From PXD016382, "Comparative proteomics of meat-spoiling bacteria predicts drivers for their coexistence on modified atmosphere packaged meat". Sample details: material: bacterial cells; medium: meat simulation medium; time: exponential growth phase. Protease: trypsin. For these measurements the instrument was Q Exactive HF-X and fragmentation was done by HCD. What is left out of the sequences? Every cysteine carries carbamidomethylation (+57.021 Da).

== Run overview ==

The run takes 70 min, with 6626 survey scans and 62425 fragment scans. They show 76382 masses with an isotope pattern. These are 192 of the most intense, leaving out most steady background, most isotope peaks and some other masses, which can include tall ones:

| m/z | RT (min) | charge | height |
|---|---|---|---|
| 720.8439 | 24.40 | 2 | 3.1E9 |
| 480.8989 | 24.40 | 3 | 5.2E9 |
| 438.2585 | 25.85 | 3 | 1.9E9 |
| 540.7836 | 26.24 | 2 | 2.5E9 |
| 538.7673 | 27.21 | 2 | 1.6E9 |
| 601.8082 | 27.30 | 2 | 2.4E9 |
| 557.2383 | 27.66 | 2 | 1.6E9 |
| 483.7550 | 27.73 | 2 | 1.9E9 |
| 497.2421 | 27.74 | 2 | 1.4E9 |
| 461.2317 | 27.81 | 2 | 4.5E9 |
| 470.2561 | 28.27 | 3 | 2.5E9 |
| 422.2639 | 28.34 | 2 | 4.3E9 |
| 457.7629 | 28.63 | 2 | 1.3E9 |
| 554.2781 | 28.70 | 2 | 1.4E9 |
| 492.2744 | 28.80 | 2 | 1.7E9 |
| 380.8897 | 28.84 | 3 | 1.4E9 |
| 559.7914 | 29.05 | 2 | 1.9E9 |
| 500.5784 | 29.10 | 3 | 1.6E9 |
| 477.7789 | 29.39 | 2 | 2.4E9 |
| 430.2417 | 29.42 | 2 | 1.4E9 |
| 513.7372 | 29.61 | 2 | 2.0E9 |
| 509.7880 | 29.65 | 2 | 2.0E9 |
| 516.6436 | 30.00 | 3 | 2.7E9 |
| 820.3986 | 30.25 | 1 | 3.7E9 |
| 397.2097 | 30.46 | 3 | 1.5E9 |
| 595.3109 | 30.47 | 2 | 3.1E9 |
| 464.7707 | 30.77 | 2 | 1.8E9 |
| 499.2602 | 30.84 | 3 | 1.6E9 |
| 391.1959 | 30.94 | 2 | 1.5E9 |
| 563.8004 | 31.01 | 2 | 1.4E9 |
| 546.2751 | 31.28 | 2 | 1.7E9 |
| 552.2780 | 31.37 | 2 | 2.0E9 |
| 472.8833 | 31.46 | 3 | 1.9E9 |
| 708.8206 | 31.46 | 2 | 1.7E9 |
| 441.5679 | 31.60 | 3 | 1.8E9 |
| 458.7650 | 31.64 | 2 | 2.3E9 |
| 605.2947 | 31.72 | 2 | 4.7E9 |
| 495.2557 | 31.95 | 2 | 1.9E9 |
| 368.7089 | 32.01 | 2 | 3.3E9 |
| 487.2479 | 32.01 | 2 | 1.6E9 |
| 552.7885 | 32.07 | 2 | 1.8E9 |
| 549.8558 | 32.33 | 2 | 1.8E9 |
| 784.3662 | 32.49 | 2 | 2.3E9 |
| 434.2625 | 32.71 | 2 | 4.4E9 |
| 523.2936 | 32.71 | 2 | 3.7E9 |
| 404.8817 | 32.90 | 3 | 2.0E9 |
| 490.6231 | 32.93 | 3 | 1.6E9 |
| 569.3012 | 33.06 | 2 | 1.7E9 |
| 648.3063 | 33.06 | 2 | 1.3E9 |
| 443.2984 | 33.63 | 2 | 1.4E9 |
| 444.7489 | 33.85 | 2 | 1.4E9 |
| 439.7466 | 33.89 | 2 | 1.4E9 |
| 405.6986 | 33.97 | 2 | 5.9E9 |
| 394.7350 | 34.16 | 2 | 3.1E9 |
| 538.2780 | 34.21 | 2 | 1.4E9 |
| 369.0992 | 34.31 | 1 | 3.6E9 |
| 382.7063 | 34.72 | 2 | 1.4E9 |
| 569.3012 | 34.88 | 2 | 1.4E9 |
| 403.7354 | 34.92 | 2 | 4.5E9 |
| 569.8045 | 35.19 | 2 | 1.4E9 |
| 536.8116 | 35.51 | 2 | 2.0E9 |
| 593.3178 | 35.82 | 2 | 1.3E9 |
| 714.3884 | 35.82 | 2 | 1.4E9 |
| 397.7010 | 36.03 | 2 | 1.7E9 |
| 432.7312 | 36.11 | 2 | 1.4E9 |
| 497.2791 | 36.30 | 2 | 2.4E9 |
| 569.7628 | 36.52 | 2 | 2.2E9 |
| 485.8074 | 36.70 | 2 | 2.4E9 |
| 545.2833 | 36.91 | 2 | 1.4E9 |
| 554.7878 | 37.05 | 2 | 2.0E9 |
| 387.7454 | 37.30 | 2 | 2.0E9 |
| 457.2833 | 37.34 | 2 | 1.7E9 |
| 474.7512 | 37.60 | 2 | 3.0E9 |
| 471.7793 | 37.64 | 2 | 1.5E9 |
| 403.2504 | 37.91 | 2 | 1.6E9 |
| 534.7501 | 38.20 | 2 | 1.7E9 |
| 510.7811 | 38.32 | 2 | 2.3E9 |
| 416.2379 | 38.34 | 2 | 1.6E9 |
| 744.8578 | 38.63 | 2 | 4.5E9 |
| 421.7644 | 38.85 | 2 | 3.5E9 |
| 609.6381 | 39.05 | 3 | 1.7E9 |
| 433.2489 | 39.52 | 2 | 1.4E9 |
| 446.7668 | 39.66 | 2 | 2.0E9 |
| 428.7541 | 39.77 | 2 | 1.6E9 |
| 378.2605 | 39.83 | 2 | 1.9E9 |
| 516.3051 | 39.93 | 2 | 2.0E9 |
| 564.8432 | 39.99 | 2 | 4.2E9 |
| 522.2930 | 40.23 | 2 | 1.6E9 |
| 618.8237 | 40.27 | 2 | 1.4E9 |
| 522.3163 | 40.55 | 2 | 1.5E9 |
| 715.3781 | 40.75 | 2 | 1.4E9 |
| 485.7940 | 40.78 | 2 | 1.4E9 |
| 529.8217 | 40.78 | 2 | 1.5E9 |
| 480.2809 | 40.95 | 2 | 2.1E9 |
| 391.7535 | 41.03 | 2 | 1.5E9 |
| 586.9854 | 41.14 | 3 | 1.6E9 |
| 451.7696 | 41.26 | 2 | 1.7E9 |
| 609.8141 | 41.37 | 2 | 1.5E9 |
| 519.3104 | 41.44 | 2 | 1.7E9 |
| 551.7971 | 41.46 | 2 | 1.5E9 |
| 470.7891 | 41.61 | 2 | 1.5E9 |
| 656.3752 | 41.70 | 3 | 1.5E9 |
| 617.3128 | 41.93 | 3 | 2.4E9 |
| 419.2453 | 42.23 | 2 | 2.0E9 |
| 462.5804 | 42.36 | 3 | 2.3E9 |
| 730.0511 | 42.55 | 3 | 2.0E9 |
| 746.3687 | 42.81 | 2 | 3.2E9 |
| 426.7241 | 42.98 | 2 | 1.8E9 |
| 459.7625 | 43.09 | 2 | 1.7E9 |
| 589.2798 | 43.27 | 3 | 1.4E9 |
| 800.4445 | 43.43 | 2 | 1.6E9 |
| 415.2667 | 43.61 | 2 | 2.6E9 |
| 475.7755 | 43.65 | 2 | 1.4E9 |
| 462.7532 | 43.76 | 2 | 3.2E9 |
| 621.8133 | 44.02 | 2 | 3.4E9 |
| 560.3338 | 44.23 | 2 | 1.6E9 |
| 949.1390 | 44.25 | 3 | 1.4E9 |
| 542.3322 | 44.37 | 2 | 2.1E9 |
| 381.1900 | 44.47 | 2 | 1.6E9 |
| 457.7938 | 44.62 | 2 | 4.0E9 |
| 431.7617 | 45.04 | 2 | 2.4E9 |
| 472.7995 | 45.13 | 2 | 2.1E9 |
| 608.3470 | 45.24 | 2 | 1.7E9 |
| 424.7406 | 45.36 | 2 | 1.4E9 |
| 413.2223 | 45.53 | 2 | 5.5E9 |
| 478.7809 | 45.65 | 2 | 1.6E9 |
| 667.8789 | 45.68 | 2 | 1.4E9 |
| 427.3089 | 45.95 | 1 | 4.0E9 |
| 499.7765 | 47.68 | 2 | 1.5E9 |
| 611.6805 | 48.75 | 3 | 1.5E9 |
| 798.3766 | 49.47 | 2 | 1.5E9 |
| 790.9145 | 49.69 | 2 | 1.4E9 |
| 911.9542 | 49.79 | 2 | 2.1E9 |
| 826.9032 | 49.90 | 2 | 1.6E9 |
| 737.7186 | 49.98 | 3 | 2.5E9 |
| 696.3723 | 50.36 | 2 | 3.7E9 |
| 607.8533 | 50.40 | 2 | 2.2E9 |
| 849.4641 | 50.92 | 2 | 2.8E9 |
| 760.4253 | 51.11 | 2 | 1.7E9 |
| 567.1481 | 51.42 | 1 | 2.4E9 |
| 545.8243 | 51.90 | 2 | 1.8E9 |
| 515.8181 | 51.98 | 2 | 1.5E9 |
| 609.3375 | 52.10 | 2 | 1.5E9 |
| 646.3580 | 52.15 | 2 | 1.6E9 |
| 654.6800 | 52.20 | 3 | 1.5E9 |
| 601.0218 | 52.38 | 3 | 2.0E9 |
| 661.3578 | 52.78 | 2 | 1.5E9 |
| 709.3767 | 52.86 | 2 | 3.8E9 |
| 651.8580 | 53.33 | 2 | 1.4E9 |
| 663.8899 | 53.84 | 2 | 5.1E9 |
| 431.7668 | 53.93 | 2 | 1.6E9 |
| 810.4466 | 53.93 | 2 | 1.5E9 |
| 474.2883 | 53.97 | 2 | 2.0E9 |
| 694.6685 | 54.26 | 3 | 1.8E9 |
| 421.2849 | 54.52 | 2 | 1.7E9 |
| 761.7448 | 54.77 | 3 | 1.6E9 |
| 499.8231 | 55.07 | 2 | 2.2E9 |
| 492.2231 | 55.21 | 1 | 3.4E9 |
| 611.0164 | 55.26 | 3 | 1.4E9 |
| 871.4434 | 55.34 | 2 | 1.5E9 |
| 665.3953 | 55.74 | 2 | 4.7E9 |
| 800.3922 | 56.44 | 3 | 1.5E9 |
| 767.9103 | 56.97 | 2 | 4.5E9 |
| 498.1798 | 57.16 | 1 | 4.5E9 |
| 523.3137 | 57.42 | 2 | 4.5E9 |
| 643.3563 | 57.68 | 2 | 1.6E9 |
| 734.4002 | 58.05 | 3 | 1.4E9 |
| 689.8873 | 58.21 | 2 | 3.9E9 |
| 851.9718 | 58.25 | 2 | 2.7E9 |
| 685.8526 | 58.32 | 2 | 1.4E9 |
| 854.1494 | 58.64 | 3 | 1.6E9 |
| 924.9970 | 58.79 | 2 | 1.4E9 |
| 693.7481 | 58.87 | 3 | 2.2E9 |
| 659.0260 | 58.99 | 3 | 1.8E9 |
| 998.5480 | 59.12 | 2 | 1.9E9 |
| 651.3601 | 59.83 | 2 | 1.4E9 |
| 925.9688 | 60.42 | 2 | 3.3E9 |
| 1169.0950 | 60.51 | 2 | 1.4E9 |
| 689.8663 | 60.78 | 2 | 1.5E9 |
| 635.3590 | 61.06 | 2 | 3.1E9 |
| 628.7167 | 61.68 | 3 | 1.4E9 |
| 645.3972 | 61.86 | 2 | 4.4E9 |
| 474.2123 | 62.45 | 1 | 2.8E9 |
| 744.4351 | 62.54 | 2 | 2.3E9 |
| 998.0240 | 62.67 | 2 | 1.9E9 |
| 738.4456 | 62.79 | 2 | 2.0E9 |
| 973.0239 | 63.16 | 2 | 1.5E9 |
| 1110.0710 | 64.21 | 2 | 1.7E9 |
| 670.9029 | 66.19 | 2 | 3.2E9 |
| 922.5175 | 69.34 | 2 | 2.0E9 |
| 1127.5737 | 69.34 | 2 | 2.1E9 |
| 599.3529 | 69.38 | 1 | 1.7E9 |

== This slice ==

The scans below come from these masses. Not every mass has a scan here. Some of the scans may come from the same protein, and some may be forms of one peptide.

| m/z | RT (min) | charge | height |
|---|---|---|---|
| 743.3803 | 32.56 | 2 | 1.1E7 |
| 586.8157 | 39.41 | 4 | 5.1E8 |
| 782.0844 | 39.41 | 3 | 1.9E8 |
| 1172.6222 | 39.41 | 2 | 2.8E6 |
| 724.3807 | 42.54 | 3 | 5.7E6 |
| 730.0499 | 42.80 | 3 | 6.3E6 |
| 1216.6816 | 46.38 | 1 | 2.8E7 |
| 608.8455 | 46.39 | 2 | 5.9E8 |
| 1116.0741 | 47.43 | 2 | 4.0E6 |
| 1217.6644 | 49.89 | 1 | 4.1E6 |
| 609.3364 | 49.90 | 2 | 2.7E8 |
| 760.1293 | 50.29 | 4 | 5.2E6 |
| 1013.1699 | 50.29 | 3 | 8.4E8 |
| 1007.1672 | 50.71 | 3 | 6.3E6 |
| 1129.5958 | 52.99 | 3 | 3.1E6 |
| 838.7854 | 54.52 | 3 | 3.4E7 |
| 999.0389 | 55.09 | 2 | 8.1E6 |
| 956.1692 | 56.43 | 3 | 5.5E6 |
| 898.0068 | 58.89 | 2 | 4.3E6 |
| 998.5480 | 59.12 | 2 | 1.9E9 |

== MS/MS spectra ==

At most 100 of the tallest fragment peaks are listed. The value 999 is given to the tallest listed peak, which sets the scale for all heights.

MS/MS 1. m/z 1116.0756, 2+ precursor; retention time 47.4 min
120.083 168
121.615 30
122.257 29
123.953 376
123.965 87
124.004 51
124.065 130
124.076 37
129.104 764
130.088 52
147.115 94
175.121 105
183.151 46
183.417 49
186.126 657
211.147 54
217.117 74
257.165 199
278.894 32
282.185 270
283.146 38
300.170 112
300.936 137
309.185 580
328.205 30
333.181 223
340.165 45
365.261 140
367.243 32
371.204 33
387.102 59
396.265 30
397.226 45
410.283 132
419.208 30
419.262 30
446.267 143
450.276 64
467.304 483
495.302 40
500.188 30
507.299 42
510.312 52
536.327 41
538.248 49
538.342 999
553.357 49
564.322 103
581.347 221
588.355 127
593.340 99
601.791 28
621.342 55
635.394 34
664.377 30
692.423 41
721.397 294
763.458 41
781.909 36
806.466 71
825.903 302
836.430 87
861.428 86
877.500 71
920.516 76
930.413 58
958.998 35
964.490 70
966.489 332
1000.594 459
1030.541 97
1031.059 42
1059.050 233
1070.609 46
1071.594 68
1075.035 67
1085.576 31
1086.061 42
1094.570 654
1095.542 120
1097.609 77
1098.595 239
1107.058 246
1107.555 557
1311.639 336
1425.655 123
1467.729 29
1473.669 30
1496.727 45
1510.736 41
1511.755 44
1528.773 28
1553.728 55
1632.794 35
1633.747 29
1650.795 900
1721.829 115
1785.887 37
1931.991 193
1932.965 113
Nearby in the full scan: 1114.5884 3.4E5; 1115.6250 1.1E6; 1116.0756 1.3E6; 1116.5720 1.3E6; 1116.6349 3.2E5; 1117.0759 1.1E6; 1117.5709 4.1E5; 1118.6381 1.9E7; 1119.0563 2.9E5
Proposed sequence: [Carbamyl]-AGKPLAPGANPSYQDGAFLGEK
Reliability: 0.65
Lower-ranked matches: something else (prob. 0.35)
Protein: Formate acetyltransferase (pflB, A0AAW9KBM5), if the peptide is right
Peak annotations: 120.083 = immonium F, 129.104 = y1-H2O, 130.088 = y1-NH3, 147.115 = y1, 282.185 = internal PLA, 283.146 = b3-NH3, 300.170 = b3, 333.181 = y3, 340.165 = internal PGAN, 396.265 = internal GKPL, 397.226 = b4, 410.283 = internal KPLA, 446.267 = y4, 507.299 = internal PLAPGA, 510.312 = b5, 553.357 = a6, 564.322 = b6-NH3, 581.347 = b6, 593.340 = y5, 664.377 = y6, 721.397 = y7, 806.466 = b9, 825.903 = y16++, 836.430 = y8, 861.428 = y17++, 920.516 = b10, 964.490 = y9, 966.489 = y19++, 1030.541 = y20++, 1059.050 = y21++, 1107.058 = precursor-H2O++, 1107.555 = precursor-NH3++, 1311.639 = y12, 1496.727 = y14, 1510.736 = b15, 1553.728 = y15, 1632.794 = y16-H2O, 1633.747 = y16-NH3, 1650.795 = y16, 1721.829 = y17, 1785.887 = b18, 1931.991 = y19

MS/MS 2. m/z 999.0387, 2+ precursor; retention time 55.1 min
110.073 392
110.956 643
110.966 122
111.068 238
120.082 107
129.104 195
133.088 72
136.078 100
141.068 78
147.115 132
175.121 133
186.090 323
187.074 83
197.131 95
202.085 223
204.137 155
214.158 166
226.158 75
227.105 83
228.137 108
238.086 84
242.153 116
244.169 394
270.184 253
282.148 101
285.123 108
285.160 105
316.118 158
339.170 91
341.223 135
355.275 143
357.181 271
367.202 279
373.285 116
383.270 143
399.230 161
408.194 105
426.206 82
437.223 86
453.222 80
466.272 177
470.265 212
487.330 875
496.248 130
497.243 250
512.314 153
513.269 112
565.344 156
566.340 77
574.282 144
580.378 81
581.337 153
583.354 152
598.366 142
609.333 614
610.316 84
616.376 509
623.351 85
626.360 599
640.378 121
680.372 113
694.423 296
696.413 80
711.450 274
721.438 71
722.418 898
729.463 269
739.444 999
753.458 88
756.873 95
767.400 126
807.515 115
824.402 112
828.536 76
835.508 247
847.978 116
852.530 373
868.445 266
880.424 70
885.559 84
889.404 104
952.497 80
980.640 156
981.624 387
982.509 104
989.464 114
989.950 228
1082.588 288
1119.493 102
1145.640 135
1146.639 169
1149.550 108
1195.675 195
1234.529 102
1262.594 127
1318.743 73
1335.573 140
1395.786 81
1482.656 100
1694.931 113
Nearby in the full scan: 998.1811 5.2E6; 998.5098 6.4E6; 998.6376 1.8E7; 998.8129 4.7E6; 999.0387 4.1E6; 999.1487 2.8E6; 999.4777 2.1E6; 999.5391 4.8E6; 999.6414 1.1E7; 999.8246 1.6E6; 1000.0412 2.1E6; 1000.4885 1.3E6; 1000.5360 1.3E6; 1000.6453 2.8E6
Proposed sequence: NSTPTTSLLTITSN[Deamidated]VVYGK
Reliability: 0.90
Protein: Formate acetyltransferase (pflB, A0AAW9KBM5)
Peak annotations: 129.104 = y1-H2O, 136.078 = immonium Y, 147.115 = y1, 202.085 = b2, 204.137 = y2, 285.123 = b3-H2O, 367.202 = y3, 466.272 = y4, 565.344 = y5, 680.372 = y6, 767.400 = y7, 847.978 = y16++, 868.445 = y8, 1082.588 = y10, 1195.675 = y11, 1395.786 = y13, 1694.931 = y16

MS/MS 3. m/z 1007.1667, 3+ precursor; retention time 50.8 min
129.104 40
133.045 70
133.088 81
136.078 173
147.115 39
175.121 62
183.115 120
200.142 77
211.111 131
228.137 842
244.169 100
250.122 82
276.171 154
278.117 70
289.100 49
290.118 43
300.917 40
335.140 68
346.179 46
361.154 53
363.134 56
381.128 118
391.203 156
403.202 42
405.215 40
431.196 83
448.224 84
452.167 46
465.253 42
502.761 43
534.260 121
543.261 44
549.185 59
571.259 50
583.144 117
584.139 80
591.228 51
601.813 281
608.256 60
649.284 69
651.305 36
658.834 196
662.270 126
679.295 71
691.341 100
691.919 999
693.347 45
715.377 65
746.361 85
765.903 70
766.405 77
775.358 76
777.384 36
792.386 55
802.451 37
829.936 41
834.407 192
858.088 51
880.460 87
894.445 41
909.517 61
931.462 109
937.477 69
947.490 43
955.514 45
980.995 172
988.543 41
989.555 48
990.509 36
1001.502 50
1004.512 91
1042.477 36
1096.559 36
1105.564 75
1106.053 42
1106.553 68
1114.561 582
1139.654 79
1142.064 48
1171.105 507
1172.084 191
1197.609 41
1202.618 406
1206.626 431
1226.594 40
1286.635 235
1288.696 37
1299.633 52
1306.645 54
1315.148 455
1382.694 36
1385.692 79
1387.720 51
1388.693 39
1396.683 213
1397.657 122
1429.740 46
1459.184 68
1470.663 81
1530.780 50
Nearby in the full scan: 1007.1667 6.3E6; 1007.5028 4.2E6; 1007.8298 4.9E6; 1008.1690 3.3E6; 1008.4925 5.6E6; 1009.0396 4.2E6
Proposed sequence: LNYGCALD[Dehydrated]GISNTQTINPTGLGKDEETR
Reliability: 0.85
Lower-ranked matches: something else (prob. 0.15)
Protein: Formate acetyltransferase (pflB, A0AAW9KBM5)
Peak annotations: 133.045 = immonium C(cam), 136.078 = immonium Y, 175.121 = y1, 200.142 = a2, 211.111 = b2-NH3, 228.137 = b2, 250.122 = internal NY-CO, 276.171 = y2, 278.117 = internal NY, 289.100 = internal GCA, 335.140 = internal NYG, 381.128 = internal YGC, 391.203 = b3, 405.215 = y3, 431.196 = b4-NH3, 448.224 = b4, 452.167 = internal YGCA, 502.761 = y9++, 534.260 = y4, 591.228 = b5-NH3, 601.813 = y11++, 608.256 = b5, 649.284 = y5, 651.305 = a6, 658.834 = y12++, 662.270 = b6-NH3, 679.295 = b6, 715.377 = y13++, 765.903 = y14++, 766.405 = y14++ M+1, 775.358 = b7-NH3, 777.384 = y6, 792.386 = b7, 829.936 = y15++, 834.407 = y7, 880.460 = y16++, 931.462 = y26+++, 937.477 = y17++, 947.490 = y8, 980.995 = y18++, 1004.512 = y9, 1042.477 = b10-NH3, 1105.564 = y10, 1106.053 = y21-NH3++, 1106.553 = y21-NH3++ M+1, 1114.561 = y21++, 1171.105 = y22++, 1197.609 = y23-H2O++, 1202.618 = y11, 1206.626 = y23++, 1286.635 = y24++, 1299.633 = y12-NH3, 1306.645 = y25-NH3++, 1315.148 = y25++, 1396.683 = y26++, 1429.740 = y13

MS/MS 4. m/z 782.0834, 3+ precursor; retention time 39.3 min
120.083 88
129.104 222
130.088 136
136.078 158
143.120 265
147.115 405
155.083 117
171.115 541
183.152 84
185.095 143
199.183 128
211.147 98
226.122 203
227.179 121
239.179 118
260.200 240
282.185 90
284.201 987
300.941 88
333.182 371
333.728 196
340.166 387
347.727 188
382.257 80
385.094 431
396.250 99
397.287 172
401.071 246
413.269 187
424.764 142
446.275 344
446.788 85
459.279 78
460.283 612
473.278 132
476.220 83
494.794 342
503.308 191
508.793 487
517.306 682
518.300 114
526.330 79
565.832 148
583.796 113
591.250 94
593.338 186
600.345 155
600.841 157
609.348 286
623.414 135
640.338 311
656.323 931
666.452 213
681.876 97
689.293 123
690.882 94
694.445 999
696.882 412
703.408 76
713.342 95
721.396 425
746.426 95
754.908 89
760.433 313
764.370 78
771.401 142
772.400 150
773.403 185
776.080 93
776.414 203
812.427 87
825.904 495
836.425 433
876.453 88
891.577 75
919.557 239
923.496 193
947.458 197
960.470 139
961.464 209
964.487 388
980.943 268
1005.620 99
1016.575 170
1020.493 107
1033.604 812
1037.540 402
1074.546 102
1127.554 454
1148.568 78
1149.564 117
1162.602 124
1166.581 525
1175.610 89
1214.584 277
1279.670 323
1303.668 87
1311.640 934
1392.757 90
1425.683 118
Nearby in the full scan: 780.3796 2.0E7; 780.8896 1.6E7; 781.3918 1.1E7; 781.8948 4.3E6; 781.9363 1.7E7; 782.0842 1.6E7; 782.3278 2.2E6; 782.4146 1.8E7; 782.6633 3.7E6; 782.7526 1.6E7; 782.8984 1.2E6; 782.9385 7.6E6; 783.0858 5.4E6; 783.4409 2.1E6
Proposed sequence: RAGKPLAPGANPSYQDGAFLGEK
Reliability: 0.99
Protein: Formate acetyltransferase (pflB, A0AAW9KBM5)
Peak annotations: 120.083 = immonium F, 129.104 = y1-H2O, 130.088 = y1-NH3, 136.078 = immonium Y, 147.115 = y1, 155.083 = internal PG, 183.152 = internal PL-CO, 185.095 = internal PS, 211.147 = internal PL, 226.122 = internal APG, 282.185 = internal PLA, 333.182 = y3, 340.166 = internal PGAN, 347.727 = b7++, 396.250 = b8++, 413.269 = b4, 424.764 = b9++, 460.283 = b10++, 476.220 = internal PSYQ, 508.793 = b11-NH3++, 517.306 = b11++, 565.832 = b12++, 591.250 = internal PSYQD, 593.338 = y5, 600.345 = b13-H2O++, 600.841 = b13-NH3++, 609.348 = b13++, 656.323 = y12++, 666.452 = a7, 681.876 = b14-H2O++, 690.882 = b14++, 694.445 = b7, 713.342 = y13++, 721.396 = y7, 754.908 = b15++, 776.080 = precursor-H2O+++, 776.414 = precursor-NH3+++, 812.427 = b16++, 825.904 = y16++, 836.425 = y8, 876.453 = b18++, 919.557 = b10, 947.458 = y9-NH3, 964.487 = y9, 1016.575 = b11-NH3, 1033.604 = b11, 1127.554 = y10, 1214.584 = y11, 1311.640 = y12, 1425.683 = y13
Probable second peptide in the scan: AVIIENYGGKEELK/2 at m/z 781.94, with 171.115 = b2, 260.200 = y2, 284.201 = b3, 397.287 = b4, 526.330 = b5, 703.408 = y6, 760.433 = y7, 923.496 = y8, 1037.540 = y9, 1166.581 = y10, 1279.670 = y11, 1303.668 = b12, 1392.757 = y12

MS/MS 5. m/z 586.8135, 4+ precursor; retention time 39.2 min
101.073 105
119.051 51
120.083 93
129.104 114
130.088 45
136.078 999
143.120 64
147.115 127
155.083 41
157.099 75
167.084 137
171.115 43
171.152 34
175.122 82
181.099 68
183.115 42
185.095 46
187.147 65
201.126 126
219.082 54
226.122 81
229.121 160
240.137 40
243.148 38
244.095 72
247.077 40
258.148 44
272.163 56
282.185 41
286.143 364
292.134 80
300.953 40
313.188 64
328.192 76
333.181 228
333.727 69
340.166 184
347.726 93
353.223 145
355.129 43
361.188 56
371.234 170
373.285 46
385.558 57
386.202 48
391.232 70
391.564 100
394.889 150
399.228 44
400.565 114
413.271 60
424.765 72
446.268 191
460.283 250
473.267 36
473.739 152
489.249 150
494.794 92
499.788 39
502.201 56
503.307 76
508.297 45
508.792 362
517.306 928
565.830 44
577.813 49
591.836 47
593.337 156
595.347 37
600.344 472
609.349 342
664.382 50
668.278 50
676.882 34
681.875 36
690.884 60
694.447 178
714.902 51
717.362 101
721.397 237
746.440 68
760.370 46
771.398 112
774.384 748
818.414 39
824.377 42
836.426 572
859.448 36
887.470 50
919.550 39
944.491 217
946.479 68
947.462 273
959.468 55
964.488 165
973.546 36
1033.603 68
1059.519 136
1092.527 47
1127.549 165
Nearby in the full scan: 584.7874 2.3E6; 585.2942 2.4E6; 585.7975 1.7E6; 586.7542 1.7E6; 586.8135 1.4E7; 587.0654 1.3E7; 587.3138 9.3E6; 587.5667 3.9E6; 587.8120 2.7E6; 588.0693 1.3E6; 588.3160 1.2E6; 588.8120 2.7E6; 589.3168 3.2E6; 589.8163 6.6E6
The same neutral mass as scan 4, at another charge and at about the same time. Shared peaks include scan 4's b14++, y1, y3, y5, y7, y8, y9 and y10.
Proposed sequence: RAGKPLAPGANPSYQDGAFLGEK
Reliability: 0.99
Protein: Formate acetyltransferase (pflB, A0AAW9KBM5)
Peak annotations: 101.073 = immonium Q, 120.083 = immonium F, 129.104 = y1-H2O, 130.088 = y1-NH3, 136.078 = immonium Y, 143.120 = internal LG-CO, 147.115 = y1, 155.083 = internal PG, 157.099 = internal PS-CO, 167.084 = internal PS-H2O, 171.115 = internal LG, 185.095 = internal PS, 226.122 = internal APG, 244.095 = internal QD, 258.148 = y2-H2O, 282.185 = internal PLA, 292.134 = internal YQ, 333.181 = y3, 340.166 = internal PGAN, 347.726 = b7++, 413.271 = b4, 424.765 = b9++, 446.268 = y4, 460.283 = b10++, 473.739 = y9-H2O++, 508.297 = b11-H2O++, 508.792 = b11-NH3++, 517.306 = b11++, 565.830 = b12++, 593.337 = y5, 600.344 = b13-H2O++, 609.349 = b13++, 681.875 = b14-H2O++, 690.884 = b14++, 694.447 = b7, 721.397 = y7, 818.414 = y8-H2O, 836.426 = y8, 946.479 = y9-H2O, 947.462 = y9-NH3, 964.488 = y9, 1033.603 = b11, 1127.549 = y10
Probable second peptide in the scan: LDGLGEVQADR/2 at m/z 586.81, with 175.122 = y1, 229.121 = b2, 286.143 = b3, 361.188 = y3, 399.228 = b4, 489.249 = y4, 717.362 = y6, 774.384 = y7, 887.470 = y8, 944.491 = y9, 1059.519 = y10

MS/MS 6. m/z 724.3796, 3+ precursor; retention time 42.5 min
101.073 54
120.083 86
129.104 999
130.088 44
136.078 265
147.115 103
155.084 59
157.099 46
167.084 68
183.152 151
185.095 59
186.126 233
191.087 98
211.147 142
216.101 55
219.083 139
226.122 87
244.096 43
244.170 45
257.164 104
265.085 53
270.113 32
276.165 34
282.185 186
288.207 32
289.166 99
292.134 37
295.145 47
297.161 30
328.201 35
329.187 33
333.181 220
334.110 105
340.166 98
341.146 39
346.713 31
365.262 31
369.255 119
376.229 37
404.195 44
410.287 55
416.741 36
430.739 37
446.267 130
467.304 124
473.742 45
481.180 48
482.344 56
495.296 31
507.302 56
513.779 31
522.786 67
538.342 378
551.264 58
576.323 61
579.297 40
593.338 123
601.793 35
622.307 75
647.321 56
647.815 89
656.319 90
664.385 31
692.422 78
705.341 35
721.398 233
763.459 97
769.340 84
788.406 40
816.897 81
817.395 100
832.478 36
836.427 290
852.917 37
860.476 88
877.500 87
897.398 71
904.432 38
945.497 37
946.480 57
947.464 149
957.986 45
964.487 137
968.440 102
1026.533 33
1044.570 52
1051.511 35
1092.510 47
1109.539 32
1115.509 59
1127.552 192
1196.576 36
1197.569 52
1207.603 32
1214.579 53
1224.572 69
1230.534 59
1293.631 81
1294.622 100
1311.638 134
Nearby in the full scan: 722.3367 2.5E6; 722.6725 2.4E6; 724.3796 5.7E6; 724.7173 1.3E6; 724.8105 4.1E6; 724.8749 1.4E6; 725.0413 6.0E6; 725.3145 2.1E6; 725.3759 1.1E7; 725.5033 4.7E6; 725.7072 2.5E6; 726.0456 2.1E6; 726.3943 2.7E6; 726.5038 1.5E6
Against scan 5, the neutral mass is about 173.11 Da lighter. Recurring here: that scan's y1, y3, y4, y5, y7, y8, y9 and y10. Moved by the same mass, divided by the ion's charge: scan 5's b11 to 860.476 (b10 here), b13++ to 522.786 (b12++ here).
Proposed sequence: AGKPLAPGAN[Ammonia-loss]PSYQDGAFLGEK
Reliability: 0.90
Protein: Formate acetyltransferase (pflB, A0AAW9KBM5)
Peak annotations: 101.073 = a2, 120.083 = immonium F, 129.104 = y1-H2O, 130.088 = y1-NH3, 136.078 = immonium Y, 147.115 = y1, 155.084 = internal PG, 157.099 = internal PS-CO, 167.084 = internal PS-H2O, 183.152 = internal PL-CO, 185.095 = internal PS, 186.126 = internal GK, 211.147 = internal PL, 216.101 = internal QD-CO, 226.122 = internal APG, 244.096 = internal QD, 257.164 = b3, 282.185 = internal PLA, 292.134 = internal YQ, 297.161 = internal APGA, 333.181 = y3, 346.713 = b8++, 430.739 = b10++, 446.267 = y4, 467.304 = b5, 473.742 = y9-H2O++, 507.302 = internal PLAPGA, 513.779 = b12-H2O++, 522.786 = b12++, 538.342 = b6, 593.338 = y5, 647.321 = y12-H2O++, 647.815 = y12-NH3++, 656.319 = y12++, 692.422 = b8, 721.398 = y7, 763.459 = b9, 817.395 = y16++, 832.478 = a10, 836.427 = y8, 860.476 = b10, 946.480 = y9-H2O, 947.464 = y9-NH3, 957.986 = y19++, 964.487 = y9, 1044.570 = b12, 1109.539 = y10-H2O, 1127.552 = y10, 1196.576 = y11-H2O, 1197.569 = y11-H2O M+1, 1214.579 = y11, 1293.631 = y12-H2O, 1294.622 = y12-NH3, 1311.638 = y12

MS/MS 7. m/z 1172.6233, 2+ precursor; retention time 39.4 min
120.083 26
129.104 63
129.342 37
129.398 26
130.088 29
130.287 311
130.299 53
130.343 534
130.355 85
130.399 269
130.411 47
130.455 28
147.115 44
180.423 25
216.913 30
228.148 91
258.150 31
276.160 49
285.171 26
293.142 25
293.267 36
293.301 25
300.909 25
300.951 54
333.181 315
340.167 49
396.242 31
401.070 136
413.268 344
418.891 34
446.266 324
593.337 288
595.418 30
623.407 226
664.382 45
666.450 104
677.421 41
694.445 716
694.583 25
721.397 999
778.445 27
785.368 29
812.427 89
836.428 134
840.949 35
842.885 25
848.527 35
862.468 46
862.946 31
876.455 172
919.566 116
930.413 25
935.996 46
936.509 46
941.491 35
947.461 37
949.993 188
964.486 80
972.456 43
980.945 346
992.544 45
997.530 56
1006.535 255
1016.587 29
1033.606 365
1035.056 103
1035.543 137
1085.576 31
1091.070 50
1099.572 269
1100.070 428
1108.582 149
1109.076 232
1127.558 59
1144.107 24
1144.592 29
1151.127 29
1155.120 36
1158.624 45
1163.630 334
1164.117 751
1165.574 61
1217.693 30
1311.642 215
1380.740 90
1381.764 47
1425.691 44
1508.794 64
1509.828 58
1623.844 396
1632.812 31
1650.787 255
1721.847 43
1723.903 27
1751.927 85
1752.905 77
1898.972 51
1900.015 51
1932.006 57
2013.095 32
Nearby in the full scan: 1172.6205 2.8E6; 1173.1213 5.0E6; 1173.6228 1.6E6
The same neutral mass as scan 4, at another charge and at about the same time. Recurring here: scan 4's y3, y5, y7, y8, y9, y10, y12 and y13.
Proposed sequence: RAGKPLAPGANPSYQDGAFLGEK
Reliability: 0.99
Protein: Formate acetyltransferase (pflB, A0AAW9KBM5)
Peak annotations: 120.083 = immonium F, 129.104 = y1-H2O, 130.088 = y1-NH3, 147.115 = y1, 228.148 = b2, 258.150 = y2-H2O, 276.160 = y2, 285.171 = b3, 333.181 = y3, 340.167 = internal PGAN, 396.242 = b4-NH3, 413.268 = b4, 446.266 = y4, 593.337 = y5, 623.407 = b6, 664.382 = y6, 666.450 = a7, 677.421 = b7-NH3, 694.445 = b7, 721.397 = y7, 812.427 = b16++, 836.428 = y8, 848.527 = b9, 876.455 = b18++, 919.566 = b10, 947.461 = y9-NH3, 949.993 = b19++, 964.486 = y9, 997.530 = b20-H2O++, 1006.535 = b20++, 1016.587 = b11-NH3, 1033.606 = b11, 1035.056 = b21++, 1085.576 = y22-H2O++, 1099.572 = b22++, 1100.070 = b22++ M+1, 1127.558 = y10, 1163.630 = precursor-H2O++, 1164.117 = precursor-NH3++, 1217.693 = b13, 1311.642 = y12, 1425.691 = y13, 1623.844 = b16, 1650.787 = y16, 1721.847 = y17, 1898.972 = b19

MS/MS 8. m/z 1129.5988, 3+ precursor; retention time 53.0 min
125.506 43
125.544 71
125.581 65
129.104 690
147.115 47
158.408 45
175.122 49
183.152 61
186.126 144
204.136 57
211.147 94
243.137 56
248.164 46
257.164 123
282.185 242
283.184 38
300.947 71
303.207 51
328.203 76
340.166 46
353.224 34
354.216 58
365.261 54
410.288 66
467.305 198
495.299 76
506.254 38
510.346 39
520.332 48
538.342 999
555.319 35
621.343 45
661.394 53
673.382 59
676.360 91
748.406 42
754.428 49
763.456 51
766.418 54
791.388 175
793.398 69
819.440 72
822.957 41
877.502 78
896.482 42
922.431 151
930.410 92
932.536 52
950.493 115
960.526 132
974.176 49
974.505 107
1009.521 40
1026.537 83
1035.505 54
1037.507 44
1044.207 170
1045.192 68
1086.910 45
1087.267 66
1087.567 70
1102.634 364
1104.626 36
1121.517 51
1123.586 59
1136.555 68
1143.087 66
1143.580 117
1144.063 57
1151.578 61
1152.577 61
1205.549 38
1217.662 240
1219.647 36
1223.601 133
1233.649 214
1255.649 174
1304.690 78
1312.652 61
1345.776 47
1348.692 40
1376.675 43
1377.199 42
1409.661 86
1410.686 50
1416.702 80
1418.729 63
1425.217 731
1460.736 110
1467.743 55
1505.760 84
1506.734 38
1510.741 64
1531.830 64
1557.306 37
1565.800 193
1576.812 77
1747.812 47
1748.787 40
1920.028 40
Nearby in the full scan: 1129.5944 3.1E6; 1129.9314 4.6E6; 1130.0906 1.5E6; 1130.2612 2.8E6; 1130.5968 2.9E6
Relative to scan 6, the neutral mass is about 1215.66 Da heavier. The peaks in common include that scan's b3, b5, b6 and b9. Shifted by that mass, divided by the ion's charge: scan 6's y16++ to 1425.217 (y28++ here), y19++ to 1565.800 (y31++ here).
Proposed sequence: AGKPLAPGANPSYQDGAFLGEKN[Deamidated]GLLASLNSTAR
Reliability: 0.99
Protein: Formate acetyltransferase (pflB, A0AAW9KBM5)
Peak annotations: 175.122 = y1, 183.152 = internal PL-CO, 186.126 = internal GK, 211.147 = internal PL, 257.164 = b3, 282.185 = internal PLA, 340.166 = internal PGAN, 354.216 = b4, 467.305 = b5, 510.346 = a6, 520.332 = b6-H2O, 538.342 = b6, 673.382 = y13++, 748.406 = y7, 763.456 = b9, 766.418 = y15++, 819.440 = y8, 822.957 = y16++, 877.502 = b10, 896.482 = y17++, 932.536 = y9, 960.526 = y19++, 1009.521 = y20-NH3++, 1044.207 = y31+++, 1086.910 = y32+++, 1102.634 = y11, 1123.586 = precursor-H2O+++, 1143.087 = b23++, 1143.580 = b23++ M+1, 1217.662 = y12, 1255.649 = y24++, 1312.652 = y25++, 1345.776 = y13, 1376.675 = y27++, 1416.702 = y28-NH3++, 1425.217 = y28++, 1460.736 = y29++, 1467.743 = b15, 1506.734 = b16-H2O, 1531.830 = y15, 1557.306 = y31-NH3++, 1565.800 = y31++, 1920.028 = y19

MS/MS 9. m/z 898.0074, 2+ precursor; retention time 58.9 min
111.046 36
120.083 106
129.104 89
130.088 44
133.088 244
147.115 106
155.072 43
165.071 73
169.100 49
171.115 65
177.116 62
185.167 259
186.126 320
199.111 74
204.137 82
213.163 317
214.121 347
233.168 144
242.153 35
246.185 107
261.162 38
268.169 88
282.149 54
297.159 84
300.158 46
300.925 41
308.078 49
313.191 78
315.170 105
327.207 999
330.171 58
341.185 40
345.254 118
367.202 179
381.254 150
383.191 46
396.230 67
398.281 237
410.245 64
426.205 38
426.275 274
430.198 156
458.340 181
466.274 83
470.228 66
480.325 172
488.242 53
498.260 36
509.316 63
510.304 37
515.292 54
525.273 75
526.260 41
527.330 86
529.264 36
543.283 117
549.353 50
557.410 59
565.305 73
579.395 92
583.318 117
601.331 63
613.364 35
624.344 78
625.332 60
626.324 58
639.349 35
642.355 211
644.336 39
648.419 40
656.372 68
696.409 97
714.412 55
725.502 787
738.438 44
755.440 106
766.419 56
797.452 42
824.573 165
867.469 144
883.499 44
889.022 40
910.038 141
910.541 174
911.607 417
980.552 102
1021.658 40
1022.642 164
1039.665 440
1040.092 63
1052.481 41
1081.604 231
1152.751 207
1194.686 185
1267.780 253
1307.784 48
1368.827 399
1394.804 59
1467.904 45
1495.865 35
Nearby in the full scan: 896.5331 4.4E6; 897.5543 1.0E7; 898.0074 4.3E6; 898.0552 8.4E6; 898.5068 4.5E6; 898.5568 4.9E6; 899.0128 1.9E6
Compared with scan 2, the neutral mass is about 202.06 Da lighter. Shared peaks include that scan's y1, y2, y3 and y4.
Proposed sequence: TPTTSLLTITSNVVYGK
Reliability: 0.99
Protein: Formate acetyltransferase (pflB, A0AAW9KBM5)
Peak annotations: 129.104 = y1-H2O, 130.088 = y1-NH3, 147.115 = y1, 171.115 = a2, 186.126 = y2-H2O, 199.111 = b2, 204.137 = y2, 282.149 = b3-H2O, 300.158 = b3, 367.202 = y3, 466.274 = y4, 470.228 = b5-H2O, 488.242 = b5, 583.318 = b6-H2O, 601.331 = b6, 696.409 = b7-H2O, 714.412 = b7, 766.419 = y7, 797.452 = b8-H2O, 867.469 = y8, 910.541 = b9-H2O, 980.552 = y9, 1081.604 = y10, 1194.686 = y11, 1307.784 = y12, 1394.804 = y13, 1495.865 = y14

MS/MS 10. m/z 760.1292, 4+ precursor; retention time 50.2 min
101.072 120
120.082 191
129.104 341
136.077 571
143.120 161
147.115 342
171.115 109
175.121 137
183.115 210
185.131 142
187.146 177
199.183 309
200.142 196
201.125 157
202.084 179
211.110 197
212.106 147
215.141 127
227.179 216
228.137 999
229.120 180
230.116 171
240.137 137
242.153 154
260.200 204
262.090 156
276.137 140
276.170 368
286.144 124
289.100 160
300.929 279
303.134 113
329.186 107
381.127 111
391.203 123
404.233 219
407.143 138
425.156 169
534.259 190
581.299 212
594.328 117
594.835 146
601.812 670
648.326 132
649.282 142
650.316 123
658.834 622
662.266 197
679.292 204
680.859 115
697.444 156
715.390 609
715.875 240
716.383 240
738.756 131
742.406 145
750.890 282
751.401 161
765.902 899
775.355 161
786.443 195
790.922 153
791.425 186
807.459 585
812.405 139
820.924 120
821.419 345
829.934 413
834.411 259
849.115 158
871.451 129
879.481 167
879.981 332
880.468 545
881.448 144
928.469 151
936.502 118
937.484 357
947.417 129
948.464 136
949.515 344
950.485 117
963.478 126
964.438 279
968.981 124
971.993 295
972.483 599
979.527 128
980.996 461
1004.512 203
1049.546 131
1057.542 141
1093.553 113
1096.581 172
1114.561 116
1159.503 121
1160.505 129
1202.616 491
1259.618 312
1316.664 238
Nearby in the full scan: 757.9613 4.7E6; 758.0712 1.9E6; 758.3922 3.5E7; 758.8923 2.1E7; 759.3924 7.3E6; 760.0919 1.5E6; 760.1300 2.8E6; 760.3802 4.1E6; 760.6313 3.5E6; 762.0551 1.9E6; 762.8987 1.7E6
Against scan 3, the neutral mass is about 18.01 Da heavier. Recurring here: scan 3's y9, y11, y11++, y12++, y14++, y15++, y17++ and y18++.
Proposed sequence: LNYGCALDGISNTQTINPTGLGKDEETR
Reliability: 0.99
Protein: Formate acetyltransferase (pflB, A0AAW9KBM5)
Peak annotations: 101.072 = immonium Q, 136.077 = immonium Y, 143.120 = internal GI-CO, 171.115 = internal GI, 175.121 = y1, 183.115 = internal IS-H2O, 185.131 = internal AL, 187.146 = internal TI-CO, 200.142 = a2, 201.125 = internal IS, 202.084 = internal SN, 211.110 = b2-NH3, 212.106 = internal NP, 215.141 = internal TI, 228.137 = b2, 229.120 = internal LD, 230.116 = internal TQ, 276.170 = y2, 286.144 = internal LDG, 289.100 = internal GCA, 303.134 = internal SNT, 329.186 = internal TIN, 381.127 = internal YGC, 391.203 = b3, 534.259 = y4, 601.812 = y11++, 649.282 = y5, 650.316 = y12-NH3++, 658.834 = y12++, 662.266 = b6-NH3, 679.292 = b6, 765.902 = y14++, 775.355 = b7-NH3, 820.924 = y15-H2O++, 821.419 = y15-NH3++, 829.934 = y15++, 834.411 = y7, 871.451 = y16-H2O++, 928.469 = y17-H2O++, 937.484 = y17++, 964.438 = b9, 971.993 = y18-H2O++, 972.483 = y18-NH3++, 980.996 = y18++, 1004.512 = y9, 1057.542 = y20-NH3++, 1114.561 = y21-H2O++, 1202.616 = y11, 1316.664 = y12

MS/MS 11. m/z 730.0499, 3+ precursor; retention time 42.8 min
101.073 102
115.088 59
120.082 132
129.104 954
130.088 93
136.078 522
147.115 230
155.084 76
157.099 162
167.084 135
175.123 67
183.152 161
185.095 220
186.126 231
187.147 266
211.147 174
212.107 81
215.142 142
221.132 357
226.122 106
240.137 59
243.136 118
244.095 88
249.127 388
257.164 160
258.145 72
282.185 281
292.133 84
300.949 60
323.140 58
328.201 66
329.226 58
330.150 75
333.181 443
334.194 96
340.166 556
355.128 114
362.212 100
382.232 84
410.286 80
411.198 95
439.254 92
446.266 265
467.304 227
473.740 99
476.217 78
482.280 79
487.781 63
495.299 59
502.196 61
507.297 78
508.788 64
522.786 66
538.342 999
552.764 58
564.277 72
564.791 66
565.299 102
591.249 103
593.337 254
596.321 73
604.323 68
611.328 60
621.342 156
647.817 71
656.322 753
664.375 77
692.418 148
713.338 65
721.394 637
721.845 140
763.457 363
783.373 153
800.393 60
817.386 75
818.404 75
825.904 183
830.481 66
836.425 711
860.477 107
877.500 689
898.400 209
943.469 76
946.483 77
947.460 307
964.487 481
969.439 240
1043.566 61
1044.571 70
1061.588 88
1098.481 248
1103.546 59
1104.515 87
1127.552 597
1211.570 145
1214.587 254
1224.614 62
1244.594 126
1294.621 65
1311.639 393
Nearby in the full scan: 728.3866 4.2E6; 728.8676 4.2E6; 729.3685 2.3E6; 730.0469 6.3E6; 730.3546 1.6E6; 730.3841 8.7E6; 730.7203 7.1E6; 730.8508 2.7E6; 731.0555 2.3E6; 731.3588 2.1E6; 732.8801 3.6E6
Relative to scan 6, this peptide measures about 17.01 Da heavier. Shared peaks include scan 6's y5, y7, y8, y9, y10, y11, y12 and y12++. Shifted by that mass, divided by the ion's charge: that scan's b10 to 877.500, b10++ to 439.254, b12 to 1061.588, y16++ to 825.904.
Proposed sequence: AGKPLAPGANPSYQDGAFLGEK
Reliability: 0.99
Protein: Formate acetyltransferase (pflB, A0AAW9KBM5)
Peak annotations: 101.073 = a2, 120.082 = immonium F, 129.104 = y1-H2O, 130.088 = y1-NH3, 136.078 = immonium Y, 147.115 = y1, 155.084 = internal PG, 157.099 = internal PS-CO, 167.084 = internal PS-H2O, 183.152 = internal PL-CO, 185.095 = internal PS, 186.126 = internal GK, 211.147 = internal PL, 212.107 = internal NP, 226.122 = internal APG, 240.137 = b3-NH3, 244.095 = internal QD, 257.164 = b3, 258.145 = y2-H2O, 282.185 = internal PLA, 292.133 = internal YQ, 333.181 = y3, 340.166 = internal PGAN, 382.232 = b9++, 439.254 = b10++, 446.266 = y4, 467.304 = b5, 473.740 = y9-H2O++, 476.217 = internal PSYQ, 487.781 = b11++, 507.297 = internal PLAPGA, 522.786 = b12-NH3++, 538.342 = b6, 564.277 = y10++, 591.249 = internal PSYQD, 593.337 = y5, 656.322 = y12++, 664.375 = y6, 692.418 = b8, 721.394 = y7, 763.457 = b9, 817.386 = y16-NH3++, 825.904 = y16++, 836.425 = y8, 860.477 = b10-NH3, 877.500 = b10, 946.483 = y9-H2O, 947.460 = y9-NH3, 964.487 = y9, 1061.588 = b12, 1127.552 = y10, 1214.587 = y11, 1294.621 = y12-NH3, 1311.639 = y12

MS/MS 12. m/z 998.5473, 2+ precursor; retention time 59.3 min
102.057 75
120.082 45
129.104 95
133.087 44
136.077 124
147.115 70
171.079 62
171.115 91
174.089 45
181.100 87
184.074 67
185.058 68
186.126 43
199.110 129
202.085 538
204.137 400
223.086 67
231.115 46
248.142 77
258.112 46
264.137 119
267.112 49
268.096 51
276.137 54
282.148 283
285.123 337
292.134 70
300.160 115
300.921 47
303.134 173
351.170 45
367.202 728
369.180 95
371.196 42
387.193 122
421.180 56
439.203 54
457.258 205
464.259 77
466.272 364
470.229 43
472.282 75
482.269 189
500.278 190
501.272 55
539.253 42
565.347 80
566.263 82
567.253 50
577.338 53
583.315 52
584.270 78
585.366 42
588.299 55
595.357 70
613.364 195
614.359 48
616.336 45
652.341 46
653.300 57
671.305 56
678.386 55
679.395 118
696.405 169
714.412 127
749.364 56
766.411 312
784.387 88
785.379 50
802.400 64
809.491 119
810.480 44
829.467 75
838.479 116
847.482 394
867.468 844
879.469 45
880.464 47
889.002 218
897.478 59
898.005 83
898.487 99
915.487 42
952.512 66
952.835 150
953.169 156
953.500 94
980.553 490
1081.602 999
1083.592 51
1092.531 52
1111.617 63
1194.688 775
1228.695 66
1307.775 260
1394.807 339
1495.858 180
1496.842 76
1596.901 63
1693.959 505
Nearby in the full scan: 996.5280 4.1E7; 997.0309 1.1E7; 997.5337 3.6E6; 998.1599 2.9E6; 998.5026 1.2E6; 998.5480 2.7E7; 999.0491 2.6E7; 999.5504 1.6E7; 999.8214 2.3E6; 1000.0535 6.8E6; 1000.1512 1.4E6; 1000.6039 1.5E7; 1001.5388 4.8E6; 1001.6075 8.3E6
Against scan 2, this peptide measures about 0.98 Da lighter. Shared peaks include that scan's b2, y1, y2, y3, y4 and y5. Shifted by that mass: that scan's y8 to 867.468, y10 to 1081.602, y11 to 1194.688, y13 to 1394.807, y16 to 1693.959.
Proposed sequence: NSTPTTSLLTITSNVVYGK
Reliability: 0.99
Protein: Formate acetyltransferase (pflB, A0AAW9KBM5)
Peak annotations: 129.104 = y1-H2O, 136.077 = immonium Y, 147.115 = y1, 171.115 = internal TP-CO, 174.089 = a2, 181.100 = internal TP-H2O, 184.074 = b2-H2O, 185.058 = b2-NH3, 186.126 = y2-H2O, 199.110 = internal TP, 202.085 = b2, 204.137 = y2, 282.148 = internal TPT-H2O, 285.123 = b3-H2O, 300.160 = internal TPT, 303.134 = b3, 367.202 = y3, 387.193 = internal STPT, 466.272 = y4, 482.269 = y9-NH3++, 500.278 = internal PTTSL, 565.347 = y5, 584.270 = b6-H2O, 613.364 = internal PTTSLL, 671.305 = b7-H2O, 784.387 = b8-H2O, 785.379 = b8-NH3, 802.400 = b8, 838.479 = y16-H2O++, 847.482 = y16++, 867.468 = y8, 889.002 = y17-H2O++, 897.478 = b9-H2O, 898.005 = y17++, 915.487 = b9, 980.553 = y9, 1081.602 = y10, 1111.617 = b11-H2O, 1194.688 = y11, 1307.775 = y12, 1394.807 = y13, 1495.858 = y14, 1596.901 = y15, 1693.959 = y16

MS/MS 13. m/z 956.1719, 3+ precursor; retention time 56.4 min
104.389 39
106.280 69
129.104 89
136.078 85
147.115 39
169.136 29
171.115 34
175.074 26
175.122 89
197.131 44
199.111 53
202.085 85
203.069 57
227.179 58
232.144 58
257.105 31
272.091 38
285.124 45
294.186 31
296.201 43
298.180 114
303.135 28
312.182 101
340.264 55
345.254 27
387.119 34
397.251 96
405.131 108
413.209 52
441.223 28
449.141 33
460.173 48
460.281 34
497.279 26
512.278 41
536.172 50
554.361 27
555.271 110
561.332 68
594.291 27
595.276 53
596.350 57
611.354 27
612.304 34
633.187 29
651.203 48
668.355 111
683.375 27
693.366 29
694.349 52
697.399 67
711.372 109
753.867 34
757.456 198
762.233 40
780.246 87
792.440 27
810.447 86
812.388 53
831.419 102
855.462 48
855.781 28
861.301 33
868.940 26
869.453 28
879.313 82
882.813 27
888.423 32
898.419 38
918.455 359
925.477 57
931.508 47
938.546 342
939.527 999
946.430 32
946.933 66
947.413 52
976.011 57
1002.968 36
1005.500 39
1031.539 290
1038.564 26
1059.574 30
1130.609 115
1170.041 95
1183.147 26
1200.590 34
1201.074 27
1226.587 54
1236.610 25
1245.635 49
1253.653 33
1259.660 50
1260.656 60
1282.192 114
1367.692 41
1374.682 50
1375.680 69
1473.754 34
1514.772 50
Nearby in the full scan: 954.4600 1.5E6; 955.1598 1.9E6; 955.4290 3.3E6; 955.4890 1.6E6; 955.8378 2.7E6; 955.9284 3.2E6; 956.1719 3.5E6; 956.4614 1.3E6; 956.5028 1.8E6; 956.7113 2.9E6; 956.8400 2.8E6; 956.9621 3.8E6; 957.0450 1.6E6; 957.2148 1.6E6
Proposed sequence: NSTPTTSLLTITSNVVYGKATGNTPDGR isolated at M+1
Reliability: 0.90
Protein: Formate acetyltransferase (pflB, A0AAW9KBM5)
Peak annotations: 136.078 = immonium Y, 175.122 = y1, 202.085 = b2, 232.144 = y2, 285.124 = b3-H2O, 303.135 = b3, 668.355 = y13++, 868.940 = y17++, 888.423 = y9, 925.477 = y18++, 976.011 = y19++, 1183.147 = y23++, 1236.610 = y12, 1282.192 = y25++

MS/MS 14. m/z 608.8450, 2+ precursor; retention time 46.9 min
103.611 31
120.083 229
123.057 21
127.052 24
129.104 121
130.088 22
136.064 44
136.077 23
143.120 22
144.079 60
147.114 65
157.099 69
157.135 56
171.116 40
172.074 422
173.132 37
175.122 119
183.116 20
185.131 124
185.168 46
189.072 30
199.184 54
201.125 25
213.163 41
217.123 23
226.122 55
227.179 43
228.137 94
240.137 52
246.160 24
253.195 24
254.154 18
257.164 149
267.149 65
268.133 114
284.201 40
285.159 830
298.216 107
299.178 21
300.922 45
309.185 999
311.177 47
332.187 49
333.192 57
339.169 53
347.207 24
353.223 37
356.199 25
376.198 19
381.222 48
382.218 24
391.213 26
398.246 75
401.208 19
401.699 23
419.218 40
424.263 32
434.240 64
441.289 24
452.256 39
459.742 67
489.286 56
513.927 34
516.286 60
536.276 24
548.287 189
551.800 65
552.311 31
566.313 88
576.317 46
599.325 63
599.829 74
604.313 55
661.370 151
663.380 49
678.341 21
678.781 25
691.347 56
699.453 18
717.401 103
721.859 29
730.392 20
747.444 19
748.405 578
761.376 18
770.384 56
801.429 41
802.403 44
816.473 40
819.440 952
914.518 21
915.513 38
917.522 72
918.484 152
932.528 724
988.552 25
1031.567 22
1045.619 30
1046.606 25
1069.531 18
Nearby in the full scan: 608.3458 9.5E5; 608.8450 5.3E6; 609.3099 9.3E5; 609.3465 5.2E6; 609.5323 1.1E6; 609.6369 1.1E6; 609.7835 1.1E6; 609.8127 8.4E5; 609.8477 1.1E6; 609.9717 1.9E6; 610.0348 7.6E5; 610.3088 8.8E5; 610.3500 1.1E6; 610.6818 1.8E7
Compared with scan 8, the neutral mass is about 2170.10 Da lighter. The peaks in common include that scan's y1, y7, y8 and y9.
Proposed sequence: NGLLASLNSTAR
Reliability: 0.99
Protein: Formate acetyltransferase (pflB, A0AAW9KBM5)
Peak annotations: 143.120 = internal GL-CO, 144.079 = a2, 157.135 = internal LA-CO, 171.116 = internal GL, 172.074 = b2, 173.132 = internal SL-CO, 175.122 = y1, 183.116 = internal SL-H2O, 185.131 = internal LA, 199.184 = internal LL-CO, 201.125 = internal SL, 227.179 = internal LL, 228.137 = internal LN, 246.160 = y2, 257.164 = a3, 267.149 = b3-H2O, 268.133 = b3-NH3, 284.201 = internal GLL, 285.159 = b3, 298.216 = internal LLA, 347.207 = y3, 381.222 = b4-NH3, 398.246 = b4, 434.240 = y4, 452.256 = b5-NH3, 548.287 = y5, 661.370 = y6, 730.392 = y7-H2O, 748.405 = y7, 801.429 = y8-H2O, 819.440 = y8, 914.518 = y9-H2O, 932.528 = y9, 1045.619 = y10

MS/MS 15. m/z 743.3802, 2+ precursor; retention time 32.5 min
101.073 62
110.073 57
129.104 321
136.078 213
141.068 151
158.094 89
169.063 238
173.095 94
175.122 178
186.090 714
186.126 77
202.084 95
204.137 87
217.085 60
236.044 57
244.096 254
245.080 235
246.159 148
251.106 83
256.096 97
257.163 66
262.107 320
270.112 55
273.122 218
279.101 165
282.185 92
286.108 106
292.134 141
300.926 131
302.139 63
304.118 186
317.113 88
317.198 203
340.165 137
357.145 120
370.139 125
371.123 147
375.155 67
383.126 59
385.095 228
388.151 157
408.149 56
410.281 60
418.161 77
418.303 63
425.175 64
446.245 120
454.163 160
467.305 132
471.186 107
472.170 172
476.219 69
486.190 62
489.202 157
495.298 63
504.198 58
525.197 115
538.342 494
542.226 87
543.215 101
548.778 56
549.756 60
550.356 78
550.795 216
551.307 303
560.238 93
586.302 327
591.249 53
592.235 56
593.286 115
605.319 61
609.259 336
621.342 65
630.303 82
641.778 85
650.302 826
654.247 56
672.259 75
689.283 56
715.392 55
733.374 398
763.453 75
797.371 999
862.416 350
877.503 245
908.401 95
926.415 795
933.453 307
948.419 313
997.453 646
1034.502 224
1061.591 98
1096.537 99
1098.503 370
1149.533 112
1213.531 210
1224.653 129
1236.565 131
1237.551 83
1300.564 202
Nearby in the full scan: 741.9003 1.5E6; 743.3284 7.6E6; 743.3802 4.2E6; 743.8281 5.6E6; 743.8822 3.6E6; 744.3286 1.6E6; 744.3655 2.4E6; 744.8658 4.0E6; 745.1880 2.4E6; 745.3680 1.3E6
Against scan 11, this peptide measures about 702.38 Da lighter. The peaks in common include that scan's b3, b5, b6, b9, b10 and b12. Shifted by that mass: that scan's y9 to 262.107 (y2 here), y10 to 425.175 (y3 here), y12 to 609.259 (y5 here).
Proposed sequence: AGKPLAPGANPSYQD
Reliability: 0.99
Protein: Formate acetyltransferase (pflB, A0AAW9KBM5)
Peak annotations: 101.073 = a2, 136.078 = immonium Y, 244.096 = y2-H2O, 245.080 = y2-NH3, 257.163 = b3, 262.107 = y2, 408.149 = y3-NH3, 425.175 = y3, 467.305 = b5, 538.342 = b6, 591.249 = y5-H2O, 592.235 = y5-NH3, 609.259 = y5, 763.453 = b9, 877.503 = b10, 948.419 = y9, 1061.591 = b12, 1224.653 = b13

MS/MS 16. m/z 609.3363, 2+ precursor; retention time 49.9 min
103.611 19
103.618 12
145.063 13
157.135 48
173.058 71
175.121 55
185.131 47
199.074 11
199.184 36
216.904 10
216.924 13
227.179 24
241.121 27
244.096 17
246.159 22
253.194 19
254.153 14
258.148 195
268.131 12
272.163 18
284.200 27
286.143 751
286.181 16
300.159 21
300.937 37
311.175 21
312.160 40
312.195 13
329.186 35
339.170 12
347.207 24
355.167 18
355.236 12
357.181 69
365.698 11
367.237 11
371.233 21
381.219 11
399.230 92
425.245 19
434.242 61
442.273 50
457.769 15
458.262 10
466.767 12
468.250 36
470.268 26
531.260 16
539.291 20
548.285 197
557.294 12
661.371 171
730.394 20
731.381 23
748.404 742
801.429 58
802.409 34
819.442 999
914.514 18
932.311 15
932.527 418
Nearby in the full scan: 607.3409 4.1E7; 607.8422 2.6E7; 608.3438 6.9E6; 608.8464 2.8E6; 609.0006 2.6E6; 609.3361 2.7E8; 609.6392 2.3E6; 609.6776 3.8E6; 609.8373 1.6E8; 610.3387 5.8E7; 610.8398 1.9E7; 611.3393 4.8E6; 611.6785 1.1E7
Against scan 14, the neutral mass is about 0.98 Da heavier. Shared peaks include that scan's y2, y3, y4, y5, y6, y7, y8 and y9. Moved by the same mass: scan 14's b2 to 173.058, b3 to 286.143, b4 to 399.230.
Proposed sequence: N[Deamidated]GLLASLNSTAR
Reliability: 0.99
Protein: Formate acetyltransferase (pflB, A0AAW9KBM5)
Peak annotations: 145.063 = a2, 157.135 = internal LA-CO, 173.058 = b2, 175.121 = y1, 185.131 = internal LA, 199.184 = internal LL-CO, 227.179 = internal LL, 246.159 = y2, 254.153 = internal LAS-H2O, 258.148 = a3, 268.131 = b3-H2O, 272.163 = internal LAS, 284.200 = internal GLL, 286.143 = b3, 347.207 = y3, 355.236 = internal GLLA, 365.698 = y7-H2O++, 371.233 = a4, 381.219 = b4-H2O, 399.230 = b4, 434.242 = y4, 442.273 = a5, 466.767 = y9++, 470.268 = b5, 531.260 = y5-NH3, 539.291 = b6-H2O, 548.285 = y5, 557.294 = b6, 661.371 = y6, 730.394 = y7-H2O, 731.381 = y7-NH3, 748.404 = y7, 801.429 = y8-H2O, 802.409 = y8-NH3, 819.442 = y8, 914.514 = y9-H2O, 932.527 = y9

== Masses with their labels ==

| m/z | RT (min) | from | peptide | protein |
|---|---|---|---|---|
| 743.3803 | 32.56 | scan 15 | AGKPLAPGANPSYQD | pflB |
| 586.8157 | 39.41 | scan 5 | RAGKPLAPGANPSYQDGAFLGEK | pflB |
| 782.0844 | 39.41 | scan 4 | RAGKPLAPGANPSYQDGAFLGEK | pflB |
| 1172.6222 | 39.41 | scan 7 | RAGKPLAPGANPSYQDGAFLGEK | pflB |
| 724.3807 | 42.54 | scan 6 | AGKPLAPGAN[Ammonia-loss]PSYQDGAFLGEK | pflB |
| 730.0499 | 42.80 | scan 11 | AGKPLAPGANPSYQDGAFLGEK | pflB |
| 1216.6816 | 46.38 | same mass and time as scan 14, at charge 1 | NGLLASLNSTAR | pflB |
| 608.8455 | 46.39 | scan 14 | NGLLASLNSTAR | pflB |
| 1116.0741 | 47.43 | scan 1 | [Carbamyl]-AGKPLAPGANPSYQDGAFLGEK (uncertain) | pflB, if the peptide is right |
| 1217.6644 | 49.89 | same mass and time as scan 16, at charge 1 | N[Deamidated]GLLASLNSTAR | pflB |
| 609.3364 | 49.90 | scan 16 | N[Deamidated]GLLASLNSTAR | pflB |
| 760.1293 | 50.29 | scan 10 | LNYGCALDGISNTQTINPTGLGKDEETR | pflB |
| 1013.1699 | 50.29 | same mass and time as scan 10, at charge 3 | LNYGCALDGISNTQTINPTGLGKDEETR | pflB |
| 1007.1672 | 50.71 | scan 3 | LNYGCALD[Dehydrated]GISNTQTINPTGLGKDEETR | pflB |
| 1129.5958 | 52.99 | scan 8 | AGKPLAPGANPSYQDGAFLGEKN[Deamidated]GLLASLNSTAR | pflB |
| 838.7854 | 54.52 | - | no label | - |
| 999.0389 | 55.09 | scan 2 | NSTPTTSLLTITSN[Deamidated]VVYGK | pflB |
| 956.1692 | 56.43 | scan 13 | NSTPTTSLLTITSNVVYGKATGNTPDGR isolated at M+1 | pflB |
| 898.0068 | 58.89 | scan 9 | TPTTSLLTITSNVVYGK | pflB |
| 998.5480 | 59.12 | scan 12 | NSTPTTSLLTITSNVVYGK | pflB |

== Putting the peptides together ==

- Scans 2, 3, 4, 5, 6, 7, 8, 9, 10, 11, 12, 13, 14, 15 and 16: 9 peptides of Formate acetyltransferase (pflB, A0AAW9KBM5). These scans cover residues 585-675 of its 748 residues. Scan 1 may belong here too.